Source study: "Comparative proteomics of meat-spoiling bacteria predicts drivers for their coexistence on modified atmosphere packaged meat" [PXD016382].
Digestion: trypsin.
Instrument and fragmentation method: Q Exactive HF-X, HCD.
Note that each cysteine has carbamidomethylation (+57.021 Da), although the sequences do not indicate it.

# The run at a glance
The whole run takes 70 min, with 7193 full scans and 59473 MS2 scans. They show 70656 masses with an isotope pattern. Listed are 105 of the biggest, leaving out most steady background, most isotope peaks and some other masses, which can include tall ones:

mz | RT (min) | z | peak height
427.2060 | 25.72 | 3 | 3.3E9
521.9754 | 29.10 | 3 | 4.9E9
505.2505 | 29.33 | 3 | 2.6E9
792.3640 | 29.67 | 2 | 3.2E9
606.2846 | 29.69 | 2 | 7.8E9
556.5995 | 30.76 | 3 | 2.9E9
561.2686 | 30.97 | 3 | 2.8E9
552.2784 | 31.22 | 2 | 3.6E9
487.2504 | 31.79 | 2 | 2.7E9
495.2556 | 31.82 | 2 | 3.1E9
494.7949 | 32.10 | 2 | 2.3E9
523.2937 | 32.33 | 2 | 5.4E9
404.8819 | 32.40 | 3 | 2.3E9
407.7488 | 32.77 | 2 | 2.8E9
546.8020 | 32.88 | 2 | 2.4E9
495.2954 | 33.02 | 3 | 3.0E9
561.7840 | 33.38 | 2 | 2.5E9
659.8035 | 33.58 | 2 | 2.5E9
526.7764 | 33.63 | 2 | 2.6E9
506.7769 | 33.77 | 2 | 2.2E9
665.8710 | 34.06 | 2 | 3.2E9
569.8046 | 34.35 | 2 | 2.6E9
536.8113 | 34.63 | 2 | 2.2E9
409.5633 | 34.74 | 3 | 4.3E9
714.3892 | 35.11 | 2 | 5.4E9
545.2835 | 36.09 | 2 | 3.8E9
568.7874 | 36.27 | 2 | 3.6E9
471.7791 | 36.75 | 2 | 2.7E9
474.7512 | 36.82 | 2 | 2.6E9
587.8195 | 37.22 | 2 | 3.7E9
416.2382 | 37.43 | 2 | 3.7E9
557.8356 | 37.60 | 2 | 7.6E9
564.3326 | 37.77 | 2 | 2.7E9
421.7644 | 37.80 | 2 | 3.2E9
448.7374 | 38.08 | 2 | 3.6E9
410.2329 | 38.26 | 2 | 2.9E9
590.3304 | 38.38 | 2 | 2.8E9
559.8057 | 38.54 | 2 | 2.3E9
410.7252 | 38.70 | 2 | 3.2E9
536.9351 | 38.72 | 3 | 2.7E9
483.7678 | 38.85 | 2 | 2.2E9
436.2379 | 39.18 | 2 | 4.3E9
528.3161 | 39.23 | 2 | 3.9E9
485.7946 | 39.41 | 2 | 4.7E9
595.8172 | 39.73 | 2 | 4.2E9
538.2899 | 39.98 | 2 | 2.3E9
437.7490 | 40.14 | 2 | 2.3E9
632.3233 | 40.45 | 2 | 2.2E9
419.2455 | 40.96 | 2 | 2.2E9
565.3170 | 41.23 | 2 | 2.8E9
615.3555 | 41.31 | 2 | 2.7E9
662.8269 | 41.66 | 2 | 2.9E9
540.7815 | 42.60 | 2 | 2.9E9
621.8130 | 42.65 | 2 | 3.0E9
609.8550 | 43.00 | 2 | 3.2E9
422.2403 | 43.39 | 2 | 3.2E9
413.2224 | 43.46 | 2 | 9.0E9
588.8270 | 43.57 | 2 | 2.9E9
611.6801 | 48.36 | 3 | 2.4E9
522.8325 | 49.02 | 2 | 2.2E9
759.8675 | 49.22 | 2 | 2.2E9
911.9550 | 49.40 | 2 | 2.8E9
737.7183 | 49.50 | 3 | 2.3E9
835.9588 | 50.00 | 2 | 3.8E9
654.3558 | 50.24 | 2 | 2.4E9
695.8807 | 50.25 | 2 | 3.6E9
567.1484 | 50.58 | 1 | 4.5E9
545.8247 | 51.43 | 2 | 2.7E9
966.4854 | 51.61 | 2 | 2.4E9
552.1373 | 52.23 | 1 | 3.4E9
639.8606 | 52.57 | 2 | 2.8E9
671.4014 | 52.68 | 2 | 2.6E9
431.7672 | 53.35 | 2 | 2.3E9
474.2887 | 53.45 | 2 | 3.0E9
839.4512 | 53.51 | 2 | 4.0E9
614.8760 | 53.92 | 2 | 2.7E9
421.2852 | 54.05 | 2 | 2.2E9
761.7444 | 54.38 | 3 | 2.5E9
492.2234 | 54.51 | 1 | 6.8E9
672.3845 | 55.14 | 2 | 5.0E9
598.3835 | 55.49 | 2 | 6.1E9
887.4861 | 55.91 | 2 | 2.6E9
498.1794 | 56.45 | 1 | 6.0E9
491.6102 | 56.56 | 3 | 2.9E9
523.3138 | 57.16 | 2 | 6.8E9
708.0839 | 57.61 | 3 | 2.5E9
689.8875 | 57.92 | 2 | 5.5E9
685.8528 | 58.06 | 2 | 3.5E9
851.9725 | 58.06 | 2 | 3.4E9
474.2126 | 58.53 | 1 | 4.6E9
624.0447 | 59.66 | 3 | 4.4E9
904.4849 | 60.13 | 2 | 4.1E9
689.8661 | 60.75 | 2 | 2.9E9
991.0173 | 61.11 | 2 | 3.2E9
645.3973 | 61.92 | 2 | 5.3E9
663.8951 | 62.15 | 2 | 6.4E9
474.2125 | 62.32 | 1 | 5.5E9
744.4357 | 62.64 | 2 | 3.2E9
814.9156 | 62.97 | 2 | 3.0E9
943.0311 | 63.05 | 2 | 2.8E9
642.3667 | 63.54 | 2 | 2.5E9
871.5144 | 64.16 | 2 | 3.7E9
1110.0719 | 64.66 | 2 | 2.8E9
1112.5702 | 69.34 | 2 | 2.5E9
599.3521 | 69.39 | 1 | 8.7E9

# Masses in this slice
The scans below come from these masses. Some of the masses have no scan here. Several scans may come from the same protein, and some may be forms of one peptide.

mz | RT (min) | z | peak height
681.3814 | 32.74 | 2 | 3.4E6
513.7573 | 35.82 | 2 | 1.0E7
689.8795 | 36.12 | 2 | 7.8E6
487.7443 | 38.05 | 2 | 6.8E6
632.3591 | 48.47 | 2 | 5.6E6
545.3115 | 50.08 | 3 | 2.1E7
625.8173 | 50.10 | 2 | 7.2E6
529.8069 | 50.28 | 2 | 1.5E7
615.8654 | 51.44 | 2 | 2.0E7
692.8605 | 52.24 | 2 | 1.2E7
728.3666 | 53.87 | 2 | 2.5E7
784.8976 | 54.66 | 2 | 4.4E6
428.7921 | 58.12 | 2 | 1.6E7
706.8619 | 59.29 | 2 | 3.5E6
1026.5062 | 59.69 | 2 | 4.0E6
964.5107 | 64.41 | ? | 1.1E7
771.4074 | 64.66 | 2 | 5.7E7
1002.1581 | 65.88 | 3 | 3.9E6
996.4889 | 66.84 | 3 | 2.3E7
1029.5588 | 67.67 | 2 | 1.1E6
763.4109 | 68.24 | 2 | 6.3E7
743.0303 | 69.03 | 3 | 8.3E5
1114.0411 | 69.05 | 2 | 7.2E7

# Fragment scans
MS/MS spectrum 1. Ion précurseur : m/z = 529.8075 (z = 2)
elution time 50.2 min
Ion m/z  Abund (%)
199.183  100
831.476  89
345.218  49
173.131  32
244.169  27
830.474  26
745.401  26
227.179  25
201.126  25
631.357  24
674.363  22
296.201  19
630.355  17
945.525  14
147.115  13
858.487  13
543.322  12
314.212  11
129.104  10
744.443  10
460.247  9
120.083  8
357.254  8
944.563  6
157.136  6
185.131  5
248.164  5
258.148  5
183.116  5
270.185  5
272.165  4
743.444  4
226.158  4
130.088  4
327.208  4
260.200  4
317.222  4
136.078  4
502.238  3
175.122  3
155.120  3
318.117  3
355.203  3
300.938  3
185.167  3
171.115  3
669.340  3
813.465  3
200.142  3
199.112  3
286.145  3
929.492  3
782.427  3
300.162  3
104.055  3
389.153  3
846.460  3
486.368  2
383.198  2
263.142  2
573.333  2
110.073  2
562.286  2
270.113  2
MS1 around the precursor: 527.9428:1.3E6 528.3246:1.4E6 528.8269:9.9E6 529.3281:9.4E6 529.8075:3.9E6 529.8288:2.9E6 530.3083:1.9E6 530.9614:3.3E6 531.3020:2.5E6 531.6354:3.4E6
Ion assignments:
a2	173.131
y2	244.169
y7	745.401
b2	201.126
y6	674.363
b3-H2O	296.201
y9	945.525
y1	147.115
y8	858.487
y5	543.322
b3	314.212
y1-H2O	129.104
y3	357.254
b2-H2O	183.116
y5^2	272.165
y2-H2O	226.158
y1-NH3	130.088
int(MGE)	318.117
int(GEL)	300.162
imm M	104.055
int(AMGE)	389.153
Possible identities:
  LSLAMGELPK | high
Probably co-isolated: LISLGIDPTK [z=2] - b2 227.179, y2 248.164, y3 345.218, y4 460.247, y5 573.333, y6 630.355, y7 743.444, y8 830.474

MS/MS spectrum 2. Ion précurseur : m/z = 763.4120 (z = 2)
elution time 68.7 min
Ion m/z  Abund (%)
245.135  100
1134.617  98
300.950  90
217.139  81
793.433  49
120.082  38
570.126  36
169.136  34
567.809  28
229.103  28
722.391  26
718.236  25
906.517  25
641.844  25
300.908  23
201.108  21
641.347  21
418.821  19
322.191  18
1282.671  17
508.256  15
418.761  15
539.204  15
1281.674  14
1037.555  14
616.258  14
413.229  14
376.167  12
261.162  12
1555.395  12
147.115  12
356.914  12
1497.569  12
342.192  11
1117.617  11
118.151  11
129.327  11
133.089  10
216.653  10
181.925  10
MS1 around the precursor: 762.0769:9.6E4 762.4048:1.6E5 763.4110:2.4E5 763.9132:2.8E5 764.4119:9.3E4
Ion assignments:
b2	245.135
y10	1134.617
a2	217.139
y7	793.433
imm F	120.082
y10^2	567.809
int(PM)	229.103
y6	722.391
y8	906.517
y11^2 13C	641.844
int(PM-CO)	201.108
y11^2	641.347
y2	322.191
y11 13C	1282.671
y4	508.256
y11	1281.674
y9	1037.555
int(PMIA)	413.229
Possible identities:
  IMFPMIATLGEFR | high

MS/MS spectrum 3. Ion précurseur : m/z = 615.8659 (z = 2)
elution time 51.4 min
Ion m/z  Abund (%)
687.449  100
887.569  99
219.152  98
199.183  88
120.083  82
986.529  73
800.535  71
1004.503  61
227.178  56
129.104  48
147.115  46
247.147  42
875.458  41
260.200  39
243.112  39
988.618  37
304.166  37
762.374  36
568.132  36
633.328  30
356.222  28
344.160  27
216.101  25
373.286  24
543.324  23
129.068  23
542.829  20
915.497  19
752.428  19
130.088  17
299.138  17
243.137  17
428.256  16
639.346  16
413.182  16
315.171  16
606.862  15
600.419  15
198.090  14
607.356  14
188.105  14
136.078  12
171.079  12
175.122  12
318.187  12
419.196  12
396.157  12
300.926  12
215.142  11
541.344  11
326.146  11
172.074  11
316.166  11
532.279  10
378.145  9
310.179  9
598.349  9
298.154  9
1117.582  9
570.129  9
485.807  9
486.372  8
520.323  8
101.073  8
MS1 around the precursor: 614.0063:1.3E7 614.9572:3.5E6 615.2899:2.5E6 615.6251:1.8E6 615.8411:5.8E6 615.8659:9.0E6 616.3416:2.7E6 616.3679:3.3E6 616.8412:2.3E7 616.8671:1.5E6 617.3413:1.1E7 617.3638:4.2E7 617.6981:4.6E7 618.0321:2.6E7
Ion assignments:
y6	687.449
y8	887.569
y7	800.535
y1-H2O	129.104
y1	147.115
y2	260.200
b3	243.112
y9	988.618
b4	344.160
y3	373.286
y10-NH3^2	543.324
b2	129.068
y10-H2O^2	542.829
y1-NH3	130.088
int(ISNL)	428.256
b5-H2O	413.182
int(ISN)	315.171
precursor-H2O^2	606.862
y5	600.419
precursor-NH3^2	607.356
a4	316.166
y9-H2O^2	485.807
y4	486.372
a2	101.073
Possible identities:
  AGNTSISNLLLK | high
Probably co-isolated: LLELETLDER [z=2] - y1 175.122, b2 227.178, y2 304.166, b3 356.222, y3 419.196, y4 532.279, b5 598.349, y5 633.328, y6 762.374, y7 875.458, y8 1004.503, y9 1117.582

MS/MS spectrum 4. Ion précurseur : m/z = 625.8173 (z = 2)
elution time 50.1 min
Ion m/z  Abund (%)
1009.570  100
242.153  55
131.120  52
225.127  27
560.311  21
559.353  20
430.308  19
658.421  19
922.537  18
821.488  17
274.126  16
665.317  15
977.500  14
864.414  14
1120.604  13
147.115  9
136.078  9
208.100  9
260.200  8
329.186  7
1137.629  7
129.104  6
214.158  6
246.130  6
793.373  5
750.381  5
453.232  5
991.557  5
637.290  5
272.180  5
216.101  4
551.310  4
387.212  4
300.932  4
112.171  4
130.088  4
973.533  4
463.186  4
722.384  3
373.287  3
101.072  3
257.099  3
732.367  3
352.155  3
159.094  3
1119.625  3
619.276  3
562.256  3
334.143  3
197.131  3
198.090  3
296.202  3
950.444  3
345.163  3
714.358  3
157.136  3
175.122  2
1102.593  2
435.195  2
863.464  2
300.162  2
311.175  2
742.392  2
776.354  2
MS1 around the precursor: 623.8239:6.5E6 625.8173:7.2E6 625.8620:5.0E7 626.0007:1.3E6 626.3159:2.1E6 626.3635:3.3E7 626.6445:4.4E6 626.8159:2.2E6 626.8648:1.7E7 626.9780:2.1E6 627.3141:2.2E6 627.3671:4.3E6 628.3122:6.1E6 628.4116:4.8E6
Ion assignments:
b2	274.126
y5	665.317
y8	977.500
y7	864.414
a2	246.130
y6	793.373
y3	453.232
b3	387.212
imm Q	101.072
y1	175.122
y6-NH3	776.354
Possible identities:
  ICLAQPDMFR | fairly high
Probably co-isolated: IQSTYVEGLLK [z=2] - y1 147.115, b2 242.153, y2 260.200, b3 329.186, y3 373.287, y4 430.308, y5 559.353, y6 658.421, y7 821.488, y8 922.537, y9 1009.570, y10 1137.629

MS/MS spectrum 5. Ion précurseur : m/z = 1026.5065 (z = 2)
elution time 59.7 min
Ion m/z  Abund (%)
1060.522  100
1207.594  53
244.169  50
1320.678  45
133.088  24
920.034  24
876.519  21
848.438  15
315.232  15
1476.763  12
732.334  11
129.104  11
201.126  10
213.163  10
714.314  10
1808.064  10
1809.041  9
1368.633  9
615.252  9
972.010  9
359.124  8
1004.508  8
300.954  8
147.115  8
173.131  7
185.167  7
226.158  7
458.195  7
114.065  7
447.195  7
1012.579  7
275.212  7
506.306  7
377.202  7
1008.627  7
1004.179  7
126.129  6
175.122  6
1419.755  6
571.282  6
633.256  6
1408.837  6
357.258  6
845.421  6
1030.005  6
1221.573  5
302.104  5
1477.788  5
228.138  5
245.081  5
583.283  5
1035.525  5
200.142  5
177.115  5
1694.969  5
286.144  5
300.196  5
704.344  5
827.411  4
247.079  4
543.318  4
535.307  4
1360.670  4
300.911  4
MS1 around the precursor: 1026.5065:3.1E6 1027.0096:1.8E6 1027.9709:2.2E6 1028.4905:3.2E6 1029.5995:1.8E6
Ion assignments:
y9	1060.522
y10	1207.594
y11	1320.678
y7	848.438
y13	1476.763
b7	732.334
b2	201.126
int(VL)	213.163
b7-H2O	714.314
b6-H2O	615.252
a2	173.131
int(VL-CO)	185.167
b4	447.195
y3	377.202
y1	175.122
y12	1419.755
b6	633.256
b8	845.421
int(DEG)	302.104
int(DE)	245.081
int(EGV)	286.144
b8-H2O	827.411
int(MD)	247.079
Possible identities:
  SLMDEGVLFPDTQEIAMR | high

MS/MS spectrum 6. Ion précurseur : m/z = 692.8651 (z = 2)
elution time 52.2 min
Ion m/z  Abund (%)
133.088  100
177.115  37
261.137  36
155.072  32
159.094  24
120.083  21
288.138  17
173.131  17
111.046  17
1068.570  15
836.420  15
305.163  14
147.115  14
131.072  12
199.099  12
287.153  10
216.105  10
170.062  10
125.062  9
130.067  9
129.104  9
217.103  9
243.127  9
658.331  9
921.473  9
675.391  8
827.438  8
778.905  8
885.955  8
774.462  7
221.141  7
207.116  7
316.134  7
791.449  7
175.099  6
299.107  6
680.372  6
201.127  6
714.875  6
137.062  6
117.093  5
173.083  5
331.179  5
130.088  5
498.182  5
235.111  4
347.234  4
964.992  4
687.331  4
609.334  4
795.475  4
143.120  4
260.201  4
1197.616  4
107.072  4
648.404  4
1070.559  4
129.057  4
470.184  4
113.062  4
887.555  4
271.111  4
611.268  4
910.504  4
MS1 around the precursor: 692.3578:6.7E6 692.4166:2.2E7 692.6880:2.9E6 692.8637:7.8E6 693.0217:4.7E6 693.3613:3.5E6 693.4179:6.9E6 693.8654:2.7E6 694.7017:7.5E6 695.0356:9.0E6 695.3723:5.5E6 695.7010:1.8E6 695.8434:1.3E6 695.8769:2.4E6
Ion assignments:
imm W	159.094
y1	147.115
y1-H2O	129.104
y6	774.462
y1-NH3	130.088
b4	498.182
y2	260.201
y7	887.555
b5	611.268
Possible identities:
  MDNHILQSWLK | fairly high
Probably co-isolated: WEGTDFSTLSIK [z=2] - b2 316.134, y3 347.234, y6 648.404, y7 795.475, y8 910.504, y10 1068.570, y11 1197.616

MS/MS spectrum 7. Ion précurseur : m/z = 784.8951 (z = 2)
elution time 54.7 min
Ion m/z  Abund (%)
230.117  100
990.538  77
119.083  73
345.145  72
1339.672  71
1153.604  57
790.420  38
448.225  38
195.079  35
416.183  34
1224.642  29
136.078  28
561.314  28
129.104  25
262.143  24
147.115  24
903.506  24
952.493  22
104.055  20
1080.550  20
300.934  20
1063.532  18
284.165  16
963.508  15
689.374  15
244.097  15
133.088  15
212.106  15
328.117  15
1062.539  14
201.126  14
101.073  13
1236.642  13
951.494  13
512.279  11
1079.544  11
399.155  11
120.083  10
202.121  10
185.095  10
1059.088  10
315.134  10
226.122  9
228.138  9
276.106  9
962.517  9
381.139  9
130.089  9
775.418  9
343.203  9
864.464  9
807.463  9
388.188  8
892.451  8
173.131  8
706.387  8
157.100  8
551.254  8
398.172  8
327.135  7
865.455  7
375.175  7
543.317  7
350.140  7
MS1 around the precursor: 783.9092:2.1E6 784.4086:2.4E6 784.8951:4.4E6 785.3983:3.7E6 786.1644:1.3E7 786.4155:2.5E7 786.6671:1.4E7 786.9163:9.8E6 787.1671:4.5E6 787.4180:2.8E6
Ion assignments:
b2	230.117
y8	990.538
b3	345.145
y11	1339.672
y9	1153.604
y6	790.420
y3	448.225
b4	416.183
y10	1224.642
imm Y	136.078
y4	561.314
y1-H2O	129.104
y2	262.143
y1	147.115
y7	903.506
y5	689.374
int(QD)	244.097
b2-H2O	212.106
b3-NH3	328.117
int(SL)	201.126
imm Q	101.073
b4-NH3	399.155
a2	202.121
int(QDA)	315.134
y1-NH3	130.089
int(LTQ)	343.203
a4	388.188
int(SL-CO)	173.131
b4-H2O	398.172
b3-H2O	327.135
int(DAY)	350.140
Possible identities:
  TQDAYSLTQLWDK | high

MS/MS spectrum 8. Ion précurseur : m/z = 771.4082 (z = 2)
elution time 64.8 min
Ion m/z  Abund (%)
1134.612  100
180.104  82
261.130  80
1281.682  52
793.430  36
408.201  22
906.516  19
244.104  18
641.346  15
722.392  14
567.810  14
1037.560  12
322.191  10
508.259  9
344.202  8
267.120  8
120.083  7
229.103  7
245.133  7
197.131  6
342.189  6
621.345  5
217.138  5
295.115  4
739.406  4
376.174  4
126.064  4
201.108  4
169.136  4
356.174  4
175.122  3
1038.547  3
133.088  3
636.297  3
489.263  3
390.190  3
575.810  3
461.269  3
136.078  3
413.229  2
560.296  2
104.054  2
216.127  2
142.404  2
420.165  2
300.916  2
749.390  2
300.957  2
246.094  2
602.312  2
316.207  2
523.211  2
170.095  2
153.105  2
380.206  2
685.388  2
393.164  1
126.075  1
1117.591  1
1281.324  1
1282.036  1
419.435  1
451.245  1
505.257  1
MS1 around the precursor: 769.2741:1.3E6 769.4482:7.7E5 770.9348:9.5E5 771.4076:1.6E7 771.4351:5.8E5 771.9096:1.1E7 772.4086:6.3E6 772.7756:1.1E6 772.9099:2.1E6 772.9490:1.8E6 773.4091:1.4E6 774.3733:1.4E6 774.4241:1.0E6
Relative to scan 2, the neutral mass is about 15.99 Da heavier. The peaks in common include scan 2's y6, y7, y8, y9, y10, y10^2, y11 and y11^2. Moved by the same mass: that scan's b2 to 261.130.
Ion assignments:
y10	1134.612
b2	261.130
y11	1281.682
y7	793.430
b3	408.201
y8	906.516
y11^2	641.346
y6	722.392
y10^2	567.810
y9	1037.560
y2	322.191
y4	508.259
b3-CH4SO	344.202
int(M[+15.9949]F-CO)	267.120
imm F	120.083
int(PM)	229.103
int(FP)	245.133
b2-CH4SO	197.131
int(PMI)	342.189
y5	621.345
int(FP-CO)	217.138
int(M[+15.9949]F)	295.115
precursor-CH4SO^2	739.406
int(FPM)	376.174
int(PM-CO)	201.108
y1	175.122
b5	636.297
int(FPMI)	489.263
b3-H2O	390.190
int(PMIA)	413.229
imm M	104.054
int(M[+15.9949]FPM)	523.211
a3	380.206
b6-CH4SO	685.388
y10-NH3	1117.591
b4	505.257
Possible identities:
  IM[+15.9949]FPMIATLGEFR | high

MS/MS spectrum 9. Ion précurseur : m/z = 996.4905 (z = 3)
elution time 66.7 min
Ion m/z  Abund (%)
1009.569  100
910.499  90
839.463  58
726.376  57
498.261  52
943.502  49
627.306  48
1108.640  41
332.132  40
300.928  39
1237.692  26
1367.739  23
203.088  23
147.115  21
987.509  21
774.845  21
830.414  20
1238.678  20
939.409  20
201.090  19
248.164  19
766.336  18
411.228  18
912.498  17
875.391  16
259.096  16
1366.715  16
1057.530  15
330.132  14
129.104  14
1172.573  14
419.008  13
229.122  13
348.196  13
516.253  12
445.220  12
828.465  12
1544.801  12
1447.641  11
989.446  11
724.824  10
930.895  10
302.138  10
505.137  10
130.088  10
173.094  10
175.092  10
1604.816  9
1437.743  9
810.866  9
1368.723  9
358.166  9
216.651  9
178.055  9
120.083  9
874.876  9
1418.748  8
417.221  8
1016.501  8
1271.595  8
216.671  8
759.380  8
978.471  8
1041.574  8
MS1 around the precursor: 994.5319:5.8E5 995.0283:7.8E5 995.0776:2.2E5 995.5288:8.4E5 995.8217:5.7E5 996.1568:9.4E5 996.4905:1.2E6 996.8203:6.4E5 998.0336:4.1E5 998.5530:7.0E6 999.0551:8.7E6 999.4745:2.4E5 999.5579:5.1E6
Ion assignments:
y9	1009.569
y8	910.499
y7	839.463
y6	726.376
y4	498.261
b9	943.502
y5	627.306
y10	1108.640
b3	332.132
y11	1237.692
b2	203.088
y1	147.115
b14^2	774.845
b8	830.414
b17^2	939.409
int(AE)	201.090
y2	248.164
b14-NH3^2	766.336
y3	411.228
int(EE)	259.096
y12	1366.715
int(AEE)	330.132
y1-H2O	129.104
b11	1172.573
int(EV)	229.122
b5	516.253
b4	445.220
b13	1447.641
b17-NH3^2	930.895
int(TAE)	302.138
int(NDCD)	505.137
y1-NH3	130.088
int(TA)	173.094
a2	175.092
int(EEV)	358.166
b16^2	874.876
a4	417.221
b7	759.380
Possible identities:
  MAELADKAINDCDTAEEVVALVESYTK at M+2 | high

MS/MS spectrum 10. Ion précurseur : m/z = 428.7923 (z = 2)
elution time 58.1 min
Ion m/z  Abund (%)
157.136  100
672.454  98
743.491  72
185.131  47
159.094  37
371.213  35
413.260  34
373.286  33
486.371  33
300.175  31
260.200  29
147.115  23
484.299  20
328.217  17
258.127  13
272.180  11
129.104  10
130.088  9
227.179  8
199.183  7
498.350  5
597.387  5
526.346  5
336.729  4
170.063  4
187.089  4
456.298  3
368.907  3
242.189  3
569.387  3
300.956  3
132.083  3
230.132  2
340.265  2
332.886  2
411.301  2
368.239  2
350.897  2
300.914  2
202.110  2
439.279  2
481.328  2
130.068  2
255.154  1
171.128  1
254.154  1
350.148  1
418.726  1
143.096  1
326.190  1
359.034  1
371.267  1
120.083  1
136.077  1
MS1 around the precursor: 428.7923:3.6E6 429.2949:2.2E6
Ion assignments:
a2	157.136
y5	672.454
y6	743.491
b2	185.131
imm W	159.094
b3	371.213
int(WLL)	413.260
y3	373.286
y4	486.371
int(WL)	300.175
y2	260.200
y1	147.115
b4	484.299
y5-NH3^2	328.217
int(AW)	258.127
int(WL-CO)	272.180
y1-H2O	129.104
y1-NH3	130.088
int(LL)	227.179
int(LL-CO)	199.183
b5	597.387
int(WLLI)	526.346
y5^2	336.729
y2-H2O	242.189
a5	569.387
int(AW-CO)	230.132
int(LLI)	340.265
Possible identities:
  LAWLLIK | high

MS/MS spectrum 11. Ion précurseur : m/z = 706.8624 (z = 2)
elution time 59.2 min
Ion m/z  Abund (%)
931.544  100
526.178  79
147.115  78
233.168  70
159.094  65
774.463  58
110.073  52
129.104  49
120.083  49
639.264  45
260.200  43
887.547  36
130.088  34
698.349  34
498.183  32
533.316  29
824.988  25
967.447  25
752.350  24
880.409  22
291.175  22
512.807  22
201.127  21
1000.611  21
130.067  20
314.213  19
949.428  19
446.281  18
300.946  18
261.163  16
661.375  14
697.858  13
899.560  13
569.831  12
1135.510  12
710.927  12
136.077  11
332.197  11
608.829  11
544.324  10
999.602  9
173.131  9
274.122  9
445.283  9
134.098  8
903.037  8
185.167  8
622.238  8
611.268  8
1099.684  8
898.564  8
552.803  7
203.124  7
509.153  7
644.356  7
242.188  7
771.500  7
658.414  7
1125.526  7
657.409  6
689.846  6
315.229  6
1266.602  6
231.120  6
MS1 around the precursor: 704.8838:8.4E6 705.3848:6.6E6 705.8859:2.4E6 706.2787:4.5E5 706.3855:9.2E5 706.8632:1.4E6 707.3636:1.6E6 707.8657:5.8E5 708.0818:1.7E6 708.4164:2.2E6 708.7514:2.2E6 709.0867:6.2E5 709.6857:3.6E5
Compared with scan 6, the neutral mass is about 27.99 Da heavier. Recurring here: that scan's y1, y2, y6 and y7. Moved by the same mass: that scan's b4 to 526.178, b5 to 639.264.
Ion assignments:
b4	526.178
y1	147.115
imm W	159.094
y6	774.463
imm H	110.073
y1-H2O	129.104
b5	639.264
y2	260.200
y7	887.547
y1-NH3	130.088
precursor-NH3^2	698.349
a4	498.183
y4	533.316
b8	967.447
b6	752.350
b7	880.409
y8^2	512.807
b8-H2O	949.428
y3	446.281
y5	661.375
precursor-H2O^2	697.858
y9^2	569.831
b9-H2O	1135.510
int(SW)	274.122
b5-NH3	622.238
a5	611.268
b4-NH3	509.153
y5-NH3	644.356
y2-H2O	242.188
b10	1266.602
Possible identities:
  [+27.9949]-MDNHILQSWLK | medium

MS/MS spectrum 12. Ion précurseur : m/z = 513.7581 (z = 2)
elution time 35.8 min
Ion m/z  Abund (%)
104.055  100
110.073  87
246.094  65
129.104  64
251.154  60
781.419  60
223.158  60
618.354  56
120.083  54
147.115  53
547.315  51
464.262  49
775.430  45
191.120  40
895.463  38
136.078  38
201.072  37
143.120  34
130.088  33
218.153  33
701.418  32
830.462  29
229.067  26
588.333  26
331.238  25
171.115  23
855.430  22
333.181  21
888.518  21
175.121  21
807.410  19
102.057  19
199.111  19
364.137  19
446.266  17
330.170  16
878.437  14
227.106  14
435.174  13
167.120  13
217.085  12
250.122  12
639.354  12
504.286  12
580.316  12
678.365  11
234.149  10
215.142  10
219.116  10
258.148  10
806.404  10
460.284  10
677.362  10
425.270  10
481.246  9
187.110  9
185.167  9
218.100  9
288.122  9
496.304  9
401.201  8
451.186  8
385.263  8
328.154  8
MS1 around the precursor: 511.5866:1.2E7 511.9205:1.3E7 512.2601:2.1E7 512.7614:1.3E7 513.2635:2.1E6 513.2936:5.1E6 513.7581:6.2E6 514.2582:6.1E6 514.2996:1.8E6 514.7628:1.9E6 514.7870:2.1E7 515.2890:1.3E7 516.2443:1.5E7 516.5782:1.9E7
Ion assignments:
imm M	104.055
b2	246.094
y1-H2O	129.104
y7	781.419
y6	618.354
y1	147.115
y5	547.315
y8	895.463
imm Y	136.078
y1-NH3	130.088
y2	218.153
b2-NH3	229.067
y3	331.238
imm E	102.057
int(SEI)	330.170
y8-NH3	878.437
y4	460.284
a2	218.100
int(ASE)	288.122
int(YASE)	451.186
Possible identities:
  MNYASEIAK | high
Probably co-isolated: HLTEVLGEK [z=2] - b2 251.154, y3 333.181, y4 446.266, b4 481.246, b5 580.316, y7 775.430, y8 888.518

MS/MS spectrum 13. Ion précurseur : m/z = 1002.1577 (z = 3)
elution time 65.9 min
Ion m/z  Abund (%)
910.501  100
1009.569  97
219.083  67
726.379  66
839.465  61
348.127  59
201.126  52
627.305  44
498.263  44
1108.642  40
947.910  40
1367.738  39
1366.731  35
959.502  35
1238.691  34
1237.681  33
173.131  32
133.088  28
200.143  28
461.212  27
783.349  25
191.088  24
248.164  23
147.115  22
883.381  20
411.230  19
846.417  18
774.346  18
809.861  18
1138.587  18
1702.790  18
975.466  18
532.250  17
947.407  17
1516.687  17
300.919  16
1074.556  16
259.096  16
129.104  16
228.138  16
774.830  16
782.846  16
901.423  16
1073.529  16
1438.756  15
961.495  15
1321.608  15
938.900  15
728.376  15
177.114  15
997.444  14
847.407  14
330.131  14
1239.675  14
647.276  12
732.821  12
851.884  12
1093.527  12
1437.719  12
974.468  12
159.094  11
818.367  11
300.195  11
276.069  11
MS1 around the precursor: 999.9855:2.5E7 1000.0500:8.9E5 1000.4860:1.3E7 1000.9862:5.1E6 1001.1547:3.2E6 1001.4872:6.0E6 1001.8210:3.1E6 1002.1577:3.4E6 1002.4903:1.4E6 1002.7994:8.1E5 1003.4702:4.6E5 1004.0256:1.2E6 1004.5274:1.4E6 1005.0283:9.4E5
Ion assignments:
y8	910.501
y9	1009.569
b2	219.083
y6	726.379
y7	839.465
b3	348.127
y5	627.305
y4	498.263
y10	1108.642
b17^2 13C	947.910
y12 13C	1367.738
y12	1366.731
b9	959.502
y11 13C	1238.691
y11	1237.681
int(KA)	200.143
b4	461.212
b14^2 13C	783.349
a2	191.088
y2	248.164
y1	147.115
y3	411.230
b8	846.417
b15-NH3^2	809.861
b5	532.250
b17^2	947.407
int(EE)	259.096
y1-H2O	129.104
int(IN)	228.138
b14^2	782.846
b17-NH3^2	938.900
int(AEE)	330.131
b6	647.276
b15^2	818.367
int(DC)	276.069
Possible identities:
  M[+15.9949]AELADKAINDCDTAEEVVALVESYTK at M+3 | high

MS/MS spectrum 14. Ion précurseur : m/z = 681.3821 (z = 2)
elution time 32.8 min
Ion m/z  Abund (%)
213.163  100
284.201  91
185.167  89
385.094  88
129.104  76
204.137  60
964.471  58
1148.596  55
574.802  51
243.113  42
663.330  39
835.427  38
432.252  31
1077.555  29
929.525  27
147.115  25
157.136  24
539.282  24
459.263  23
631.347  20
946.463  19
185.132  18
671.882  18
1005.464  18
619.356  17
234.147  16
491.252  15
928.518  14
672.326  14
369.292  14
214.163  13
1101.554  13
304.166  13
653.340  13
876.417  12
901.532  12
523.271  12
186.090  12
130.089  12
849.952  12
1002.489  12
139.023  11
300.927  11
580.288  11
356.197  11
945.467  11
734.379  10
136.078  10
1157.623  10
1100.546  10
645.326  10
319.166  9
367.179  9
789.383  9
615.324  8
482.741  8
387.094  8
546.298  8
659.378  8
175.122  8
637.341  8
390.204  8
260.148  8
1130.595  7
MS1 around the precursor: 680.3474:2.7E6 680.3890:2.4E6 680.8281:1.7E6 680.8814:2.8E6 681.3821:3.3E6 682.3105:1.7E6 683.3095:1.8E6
Ion assignments:
b2	213.163
b3	284.201
a2	185.167
y1-H2O	129.104
y2	204.137
y9	964.471
y11	1148.596
y11^2	574.802
y8	835.427
y10	1077.555
y1	147.115
int(LA-CO)	157.136
y10^2	539.282
y12^2	631.347
y9-H2O	946.463
int(LA)	185.132
y6	619.356
y5	491.252
y1-NH3	130.089
y7	734.379
b11	1157.623
y3	319.166
y9^2	482.741
y4	390.204
y11-H2O	1130.595
Possible identities:
  VLAIETDKTADGK at M+1 | high

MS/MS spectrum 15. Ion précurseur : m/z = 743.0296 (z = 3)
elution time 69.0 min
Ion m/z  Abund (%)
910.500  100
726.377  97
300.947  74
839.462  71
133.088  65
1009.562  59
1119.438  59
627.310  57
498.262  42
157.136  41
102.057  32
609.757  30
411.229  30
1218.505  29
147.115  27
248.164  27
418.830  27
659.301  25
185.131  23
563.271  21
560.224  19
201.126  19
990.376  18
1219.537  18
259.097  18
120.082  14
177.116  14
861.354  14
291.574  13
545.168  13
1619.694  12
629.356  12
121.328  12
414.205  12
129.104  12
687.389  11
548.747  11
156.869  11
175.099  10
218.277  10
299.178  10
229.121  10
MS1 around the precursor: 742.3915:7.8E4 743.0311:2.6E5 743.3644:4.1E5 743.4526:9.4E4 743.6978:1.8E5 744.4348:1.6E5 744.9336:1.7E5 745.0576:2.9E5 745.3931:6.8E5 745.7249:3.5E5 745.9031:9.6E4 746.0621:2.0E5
Ion assignments:
y8	910.500
y6	726.377
y7	839.462
y9	1009.562
b10	1119.438
y5	627.310
y4	498.262
a2	157.136
imm E	102.057
y3	411.229
b11	1218.505
y1	147.115
y2	248.164
b2	185.131
int(EV-CO)	201.126
int(EE)	259.097
b8	861.354
b4	414.205
y1-H2O	129.104
b3	299.178
int(EV)	229.121
Possible identities:
  AINDCDTAEEVVALVESYTK | high

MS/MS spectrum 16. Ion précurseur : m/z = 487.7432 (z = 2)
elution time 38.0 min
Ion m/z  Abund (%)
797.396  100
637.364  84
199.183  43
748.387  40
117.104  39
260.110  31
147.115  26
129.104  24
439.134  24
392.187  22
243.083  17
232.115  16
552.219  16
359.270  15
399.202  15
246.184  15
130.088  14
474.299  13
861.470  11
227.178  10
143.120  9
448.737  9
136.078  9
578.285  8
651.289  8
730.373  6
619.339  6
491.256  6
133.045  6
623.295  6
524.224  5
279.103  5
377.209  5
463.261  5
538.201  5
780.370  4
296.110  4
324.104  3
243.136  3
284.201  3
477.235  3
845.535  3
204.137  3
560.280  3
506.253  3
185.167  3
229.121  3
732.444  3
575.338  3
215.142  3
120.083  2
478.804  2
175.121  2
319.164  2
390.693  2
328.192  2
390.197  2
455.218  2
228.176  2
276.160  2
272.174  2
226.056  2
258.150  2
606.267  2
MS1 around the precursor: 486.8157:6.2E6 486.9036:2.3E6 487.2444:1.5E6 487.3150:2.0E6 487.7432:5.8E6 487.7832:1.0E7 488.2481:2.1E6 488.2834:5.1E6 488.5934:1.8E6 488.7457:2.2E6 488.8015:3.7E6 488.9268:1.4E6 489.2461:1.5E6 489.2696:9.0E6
Ion assignments: none
Possible identities: none found

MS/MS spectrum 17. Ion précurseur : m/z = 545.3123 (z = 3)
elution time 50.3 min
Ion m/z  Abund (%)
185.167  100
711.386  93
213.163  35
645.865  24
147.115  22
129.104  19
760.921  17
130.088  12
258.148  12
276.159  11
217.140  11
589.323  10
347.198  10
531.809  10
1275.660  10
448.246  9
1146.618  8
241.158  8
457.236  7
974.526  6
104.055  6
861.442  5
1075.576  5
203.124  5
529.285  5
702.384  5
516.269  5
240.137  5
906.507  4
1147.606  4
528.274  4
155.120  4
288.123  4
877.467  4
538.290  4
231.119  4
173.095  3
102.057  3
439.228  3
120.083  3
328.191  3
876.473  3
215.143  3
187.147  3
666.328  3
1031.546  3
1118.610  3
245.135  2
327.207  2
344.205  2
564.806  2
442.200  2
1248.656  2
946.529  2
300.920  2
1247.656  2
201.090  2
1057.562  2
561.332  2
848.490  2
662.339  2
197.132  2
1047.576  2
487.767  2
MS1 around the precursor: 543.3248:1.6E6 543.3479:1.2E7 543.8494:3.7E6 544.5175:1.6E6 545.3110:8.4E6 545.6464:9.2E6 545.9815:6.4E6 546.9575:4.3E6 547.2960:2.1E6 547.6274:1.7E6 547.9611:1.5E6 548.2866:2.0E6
Ion assignments:
a2	185.167
y12^2	711.386
b2	213.163
y11^2	645.865
y1	147.115
y1-H2O	129.104
y13^2	760.921
y1-NH3	130.088
y2-H2O	258.148
y2	276.159
int(MI-CO)	217.140
y10^2	589.323
y3	347.198
y9^2	531.809
y4	448.246
imm M	104.055
int(VM-CO)	203.124
y12-H2O^2	702.384
int(MIDR)	516.269
y8	906.507
int(VM)	231.119
int(TA)	173.095
imm E	102.057
imm F	120.083
int(LT)	215.143
int(LT-CO)	187.147
int(MI)	245.135
b3	344.205
int(AE)	201.090
y5	561.332
int(LT-H2O)	197.132
Possible identities:
  LVMIDRPTFLTAEK | high

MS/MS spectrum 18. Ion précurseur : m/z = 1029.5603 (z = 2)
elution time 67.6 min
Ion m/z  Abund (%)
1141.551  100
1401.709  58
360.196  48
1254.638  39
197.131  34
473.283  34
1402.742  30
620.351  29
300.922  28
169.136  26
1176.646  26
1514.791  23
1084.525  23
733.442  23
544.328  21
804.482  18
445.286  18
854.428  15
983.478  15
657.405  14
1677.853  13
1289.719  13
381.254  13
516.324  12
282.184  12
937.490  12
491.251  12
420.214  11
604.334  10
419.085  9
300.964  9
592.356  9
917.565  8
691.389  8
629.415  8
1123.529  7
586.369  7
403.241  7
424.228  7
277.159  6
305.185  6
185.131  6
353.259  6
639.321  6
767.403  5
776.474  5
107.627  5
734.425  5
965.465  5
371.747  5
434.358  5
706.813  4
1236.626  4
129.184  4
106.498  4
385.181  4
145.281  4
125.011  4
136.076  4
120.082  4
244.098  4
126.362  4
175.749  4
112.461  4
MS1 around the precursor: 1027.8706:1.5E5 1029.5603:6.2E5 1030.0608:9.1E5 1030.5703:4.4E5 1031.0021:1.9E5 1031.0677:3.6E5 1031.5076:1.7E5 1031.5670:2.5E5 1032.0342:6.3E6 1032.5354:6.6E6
Ion assignments:
y11	1141.551
y13	1401.709
int(PVY)	360.196
y12	1254.638
int(PV)	197.131
int(PVYL)	473.283
int(PVYLF)	620.351
int(PV-CO)	169.136
y14	1514.791
y10	1084.525
int(PVYLFL)	733.442
b7	804.482
y8	854.428
y9	983.478
b6	657.405
y15	1677.853
b4	381.254
b3	282.184
y17^2	937.490
y5	491.251
y4	420.214
y6	604.334
b8	917.565
y11-H2O	1123.529
int(YLF)	424.228
int(YL)	277.159
y3	305.185
b2	185.131
a4	353.259
y7	767.403
a7	776.474
y9-H2O	965.465
y12-H2O	1236.626
imm Y	136.076
imm F	120.082
Possible identities:
  LAPVYLFLGTESYLADSAK | high

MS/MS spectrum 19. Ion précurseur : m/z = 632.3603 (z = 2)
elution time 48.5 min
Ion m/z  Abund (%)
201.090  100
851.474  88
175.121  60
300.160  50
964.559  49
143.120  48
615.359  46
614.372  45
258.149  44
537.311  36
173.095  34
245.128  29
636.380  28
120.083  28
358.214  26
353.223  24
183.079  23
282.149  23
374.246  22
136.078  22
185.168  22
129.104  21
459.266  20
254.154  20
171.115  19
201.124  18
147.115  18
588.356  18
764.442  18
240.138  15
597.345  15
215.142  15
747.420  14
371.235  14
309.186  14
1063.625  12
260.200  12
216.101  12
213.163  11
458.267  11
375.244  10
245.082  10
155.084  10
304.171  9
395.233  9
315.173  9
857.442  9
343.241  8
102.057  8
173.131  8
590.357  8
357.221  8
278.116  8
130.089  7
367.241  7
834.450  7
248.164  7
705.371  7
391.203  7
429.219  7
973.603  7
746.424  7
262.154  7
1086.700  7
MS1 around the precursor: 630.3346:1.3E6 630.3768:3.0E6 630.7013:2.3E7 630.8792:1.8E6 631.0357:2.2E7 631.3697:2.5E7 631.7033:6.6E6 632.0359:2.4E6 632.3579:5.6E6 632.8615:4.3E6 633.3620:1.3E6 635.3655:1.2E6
Ion assignments:
b2	201.090
y7	851.474
b3	300.160
y8	964.559
int(AV-CO)	143.120
y4	537.311
a2	173.095
y5	636.380
b2-H2O	183.079
b3-H2O	282.149
y3	374.246
imm Y	136.078
int(VL-CO)	185.168
y1-H2O	129.104
int(AV)	171.115
y1	147.115
y6	764.442
y6-NH3	747.420
int(AVLS)	371.235
y9	1063.625
y2	260.200
int(SQ)	216.101
int(VL)	213.163
b4-H2O	395.233
int(SQV)	315.173
a1	102.057
y3-NH3	357.221
int(YN)	278.116
y1-NH3	130.089
y7-NH3	834.450
int(QVY)	391.203
Possible identities:
  EAVLSQVYNLK | high

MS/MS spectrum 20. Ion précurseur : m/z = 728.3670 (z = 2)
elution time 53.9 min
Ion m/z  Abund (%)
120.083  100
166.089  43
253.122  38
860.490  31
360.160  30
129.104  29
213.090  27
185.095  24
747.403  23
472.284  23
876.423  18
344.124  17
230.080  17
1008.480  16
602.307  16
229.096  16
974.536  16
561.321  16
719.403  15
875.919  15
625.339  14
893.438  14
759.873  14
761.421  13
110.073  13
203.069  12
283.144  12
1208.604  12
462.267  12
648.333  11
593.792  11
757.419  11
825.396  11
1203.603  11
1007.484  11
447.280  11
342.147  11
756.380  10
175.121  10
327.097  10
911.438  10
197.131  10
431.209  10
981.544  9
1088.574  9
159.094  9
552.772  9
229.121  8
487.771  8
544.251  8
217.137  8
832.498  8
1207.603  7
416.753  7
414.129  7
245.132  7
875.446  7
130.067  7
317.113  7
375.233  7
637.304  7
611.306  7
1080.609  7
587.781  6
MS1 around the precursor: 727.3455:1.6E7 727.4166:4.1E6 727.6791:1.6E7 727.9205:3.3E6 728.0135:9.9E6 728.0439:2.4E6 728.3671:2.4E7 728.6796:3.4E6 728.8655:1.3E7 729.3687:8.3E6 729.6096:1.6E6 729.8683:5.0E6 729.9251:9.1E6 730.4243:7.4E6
Ion assignments:
imm F	120.083
y1	166.089
y2	253.122
b7	860.490
b6	747.403
int(NND)	344.124
b10^2	602.307
b8	974.536
b5	561.321
a6	719.403
int(PLHNWL)	761.421
imm H	110.073
int(PLHNW)	648.333
b10-NH3^2	593.792
b10	1203.603
b4	447.280
b2	197.131
b9	1088.574
imm W	159.094
b8^2	487.771
a7	832.498
int(NDS)	317.113
Possible identities:
  VPLHNWLNNDSF | high

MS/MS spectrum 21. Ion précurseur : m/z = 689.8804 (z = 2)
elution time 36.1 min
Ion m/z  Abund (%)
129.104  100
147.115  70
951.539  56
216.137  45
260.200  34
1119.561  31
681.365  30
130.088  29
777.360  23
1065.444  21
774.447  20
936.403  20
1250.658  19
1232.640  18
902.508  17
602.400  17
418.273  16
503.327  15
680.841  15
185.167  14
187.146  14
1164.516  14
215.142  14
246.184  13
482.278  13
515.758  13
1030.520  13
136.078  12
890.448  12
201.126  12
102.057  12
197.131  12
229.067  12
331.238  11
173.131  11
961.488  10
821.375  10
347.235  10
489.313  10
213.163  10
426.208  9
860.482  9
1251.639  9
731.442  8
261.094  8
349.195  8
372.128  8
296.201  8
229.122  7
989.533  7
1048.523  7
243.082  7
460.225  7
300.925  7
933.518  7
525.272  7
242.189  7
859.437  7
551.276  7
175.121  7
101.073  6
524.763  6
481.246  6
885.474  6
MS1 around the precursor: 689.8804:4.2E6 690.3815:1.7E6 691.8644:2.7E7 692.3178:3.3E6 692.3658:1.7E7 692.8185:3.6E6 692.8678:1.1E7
Ion assignments:
y1-H2O	129.104
y1	147.115
y2	260.200
b11	1119.561
precursor-NH3^2	681.365
y1-NH3	130.088
b7	777.360
y8	774.447
y12	1250.658
b12	1232.640
y9	902.508
y6	602.400
y4	418.273
b10-H2O^2	515.758
b10-H2O	1030.520
imm Y	136.078
b8	890.448
int(DI-CO)	201.126
y3	331.238
b9	961.488
y5	489.313
b3	349.195
int(DI)	229.122
b10	1048.523
b4-NH3	460.225
y2-H2O	242.189
b11-H2O^2	551.276
imm Q	101.073
b10^2	524.763
b9^2	481.246
y9-NH3	885.474
Possible identities:
  KGYQQGDIASALK | high

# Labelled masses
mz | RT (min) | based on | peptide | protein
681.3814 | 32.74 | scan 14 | VLAIETDKTADGK at M+1 | DNA replication protein DnaD (A0A2R8A0C7)
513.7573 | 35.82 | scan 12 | MNYASEIAK | DNA polymerase III subunit delta (A0A7Z8CYI0)
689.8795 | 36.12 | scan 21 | KGYQQGDIASALK | DNA polymerase III subunit delta (A0A7Z8CYI0)
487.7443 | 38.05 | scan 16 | not assigned | -
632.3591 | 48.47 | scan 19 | EAVLSQVYNLK | DNA replication protein DnaD (A0A2R8A0C7)
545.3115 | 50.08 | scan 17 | LVMIDRPTFLTAEK | DNA polymerase III subunit delta (A0A7Z8CYI0)
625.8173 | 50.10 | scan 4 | ICLAQPDMFR | ptsP
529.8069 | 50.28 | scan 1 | LSLAMGELPK | DNA polymerase III subunit delta (A0A7Z8CYI0)
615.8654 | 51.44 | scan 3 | AGNTSISNLLLK | DNA replication protein DnaD (A0A2R8A0C7)
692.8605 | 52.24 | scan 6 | MDNHILQSWLK | a variant or close relative of DNA replication protein DnaD (A0A2R8A0C7)
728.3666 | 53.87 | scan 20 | VPLHNWLNNDSF | DNA replication protein DnaD (A0A2R8A0C7)
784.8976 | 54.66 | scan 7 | TQDAYSLTQLWDK | DNA replication protein DnaD (A0A2R8A0C7)
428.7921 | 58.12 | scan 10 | LAWLLIK | DNA replication protein DnaD (A0A2R8A0C7)
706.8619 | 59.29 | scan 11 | [+27.9949]-MDNHILQSWLK (uncertain) | a variant or close relative of DNA replication protein DnaD (A0A2R8A0C7), if the peptide is right
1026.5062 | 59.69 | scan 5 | SLMDEGVLFPDTQEIAMR | DNA replication protein DnaD (A0A2R8A0C7)
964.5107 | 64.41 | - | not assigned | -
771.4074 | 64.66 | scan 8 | IM[+15.9949]FPMIATLGEFR | ptsP
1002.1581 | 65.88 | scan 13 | M[+15.9949]AELADKAINDCDTAEEVVALVESYTK at M+3 | ptsP
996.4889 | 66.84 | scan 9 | MAELADKAINDCDTAEEVVALVESYTK at M+2 | ptsP
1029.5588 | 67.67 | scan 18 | LAPVYLFLGTESYLADSAK | DNA polymerase III subunit delta (A0A7Z8CYI0)
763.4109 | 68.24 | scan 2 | IMFPMIATLGEFR | ptsP
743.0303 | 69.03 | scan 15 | AINDCDTAEEVVALVESYTK | ptsP
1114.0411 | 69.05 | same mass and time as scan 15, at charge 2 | AINDCDTAEEVVALVESYTK | ptsP

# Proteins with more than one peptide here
- Scans 1, 12, 17, 18 and 21: 5 peptides of DNA polymerase III subunit delta (CKN69_11130, A0A7Z8CYI0). These scans cover residues 1-9, 15-33, 78-91, 183-192 and 272-284 of its 341 residues.
- Scans 2, 4, 8, 9, 13 and 15: 4 peptides of Phosphoenolpyruvate-protein phosphotransferase (ptsP, A0A5F0N0H4). These scans cover residues 364-373, 390-402 and 547-573 of its 573 residues.
- Scans 3, 5, 6, 7, 10, 14, 19 and 20: 8 peptides of DNA replication protein DnaD (CKN69_10385, A0A2R8A0C7) or of its close relatives. Scan 11 may belong here too.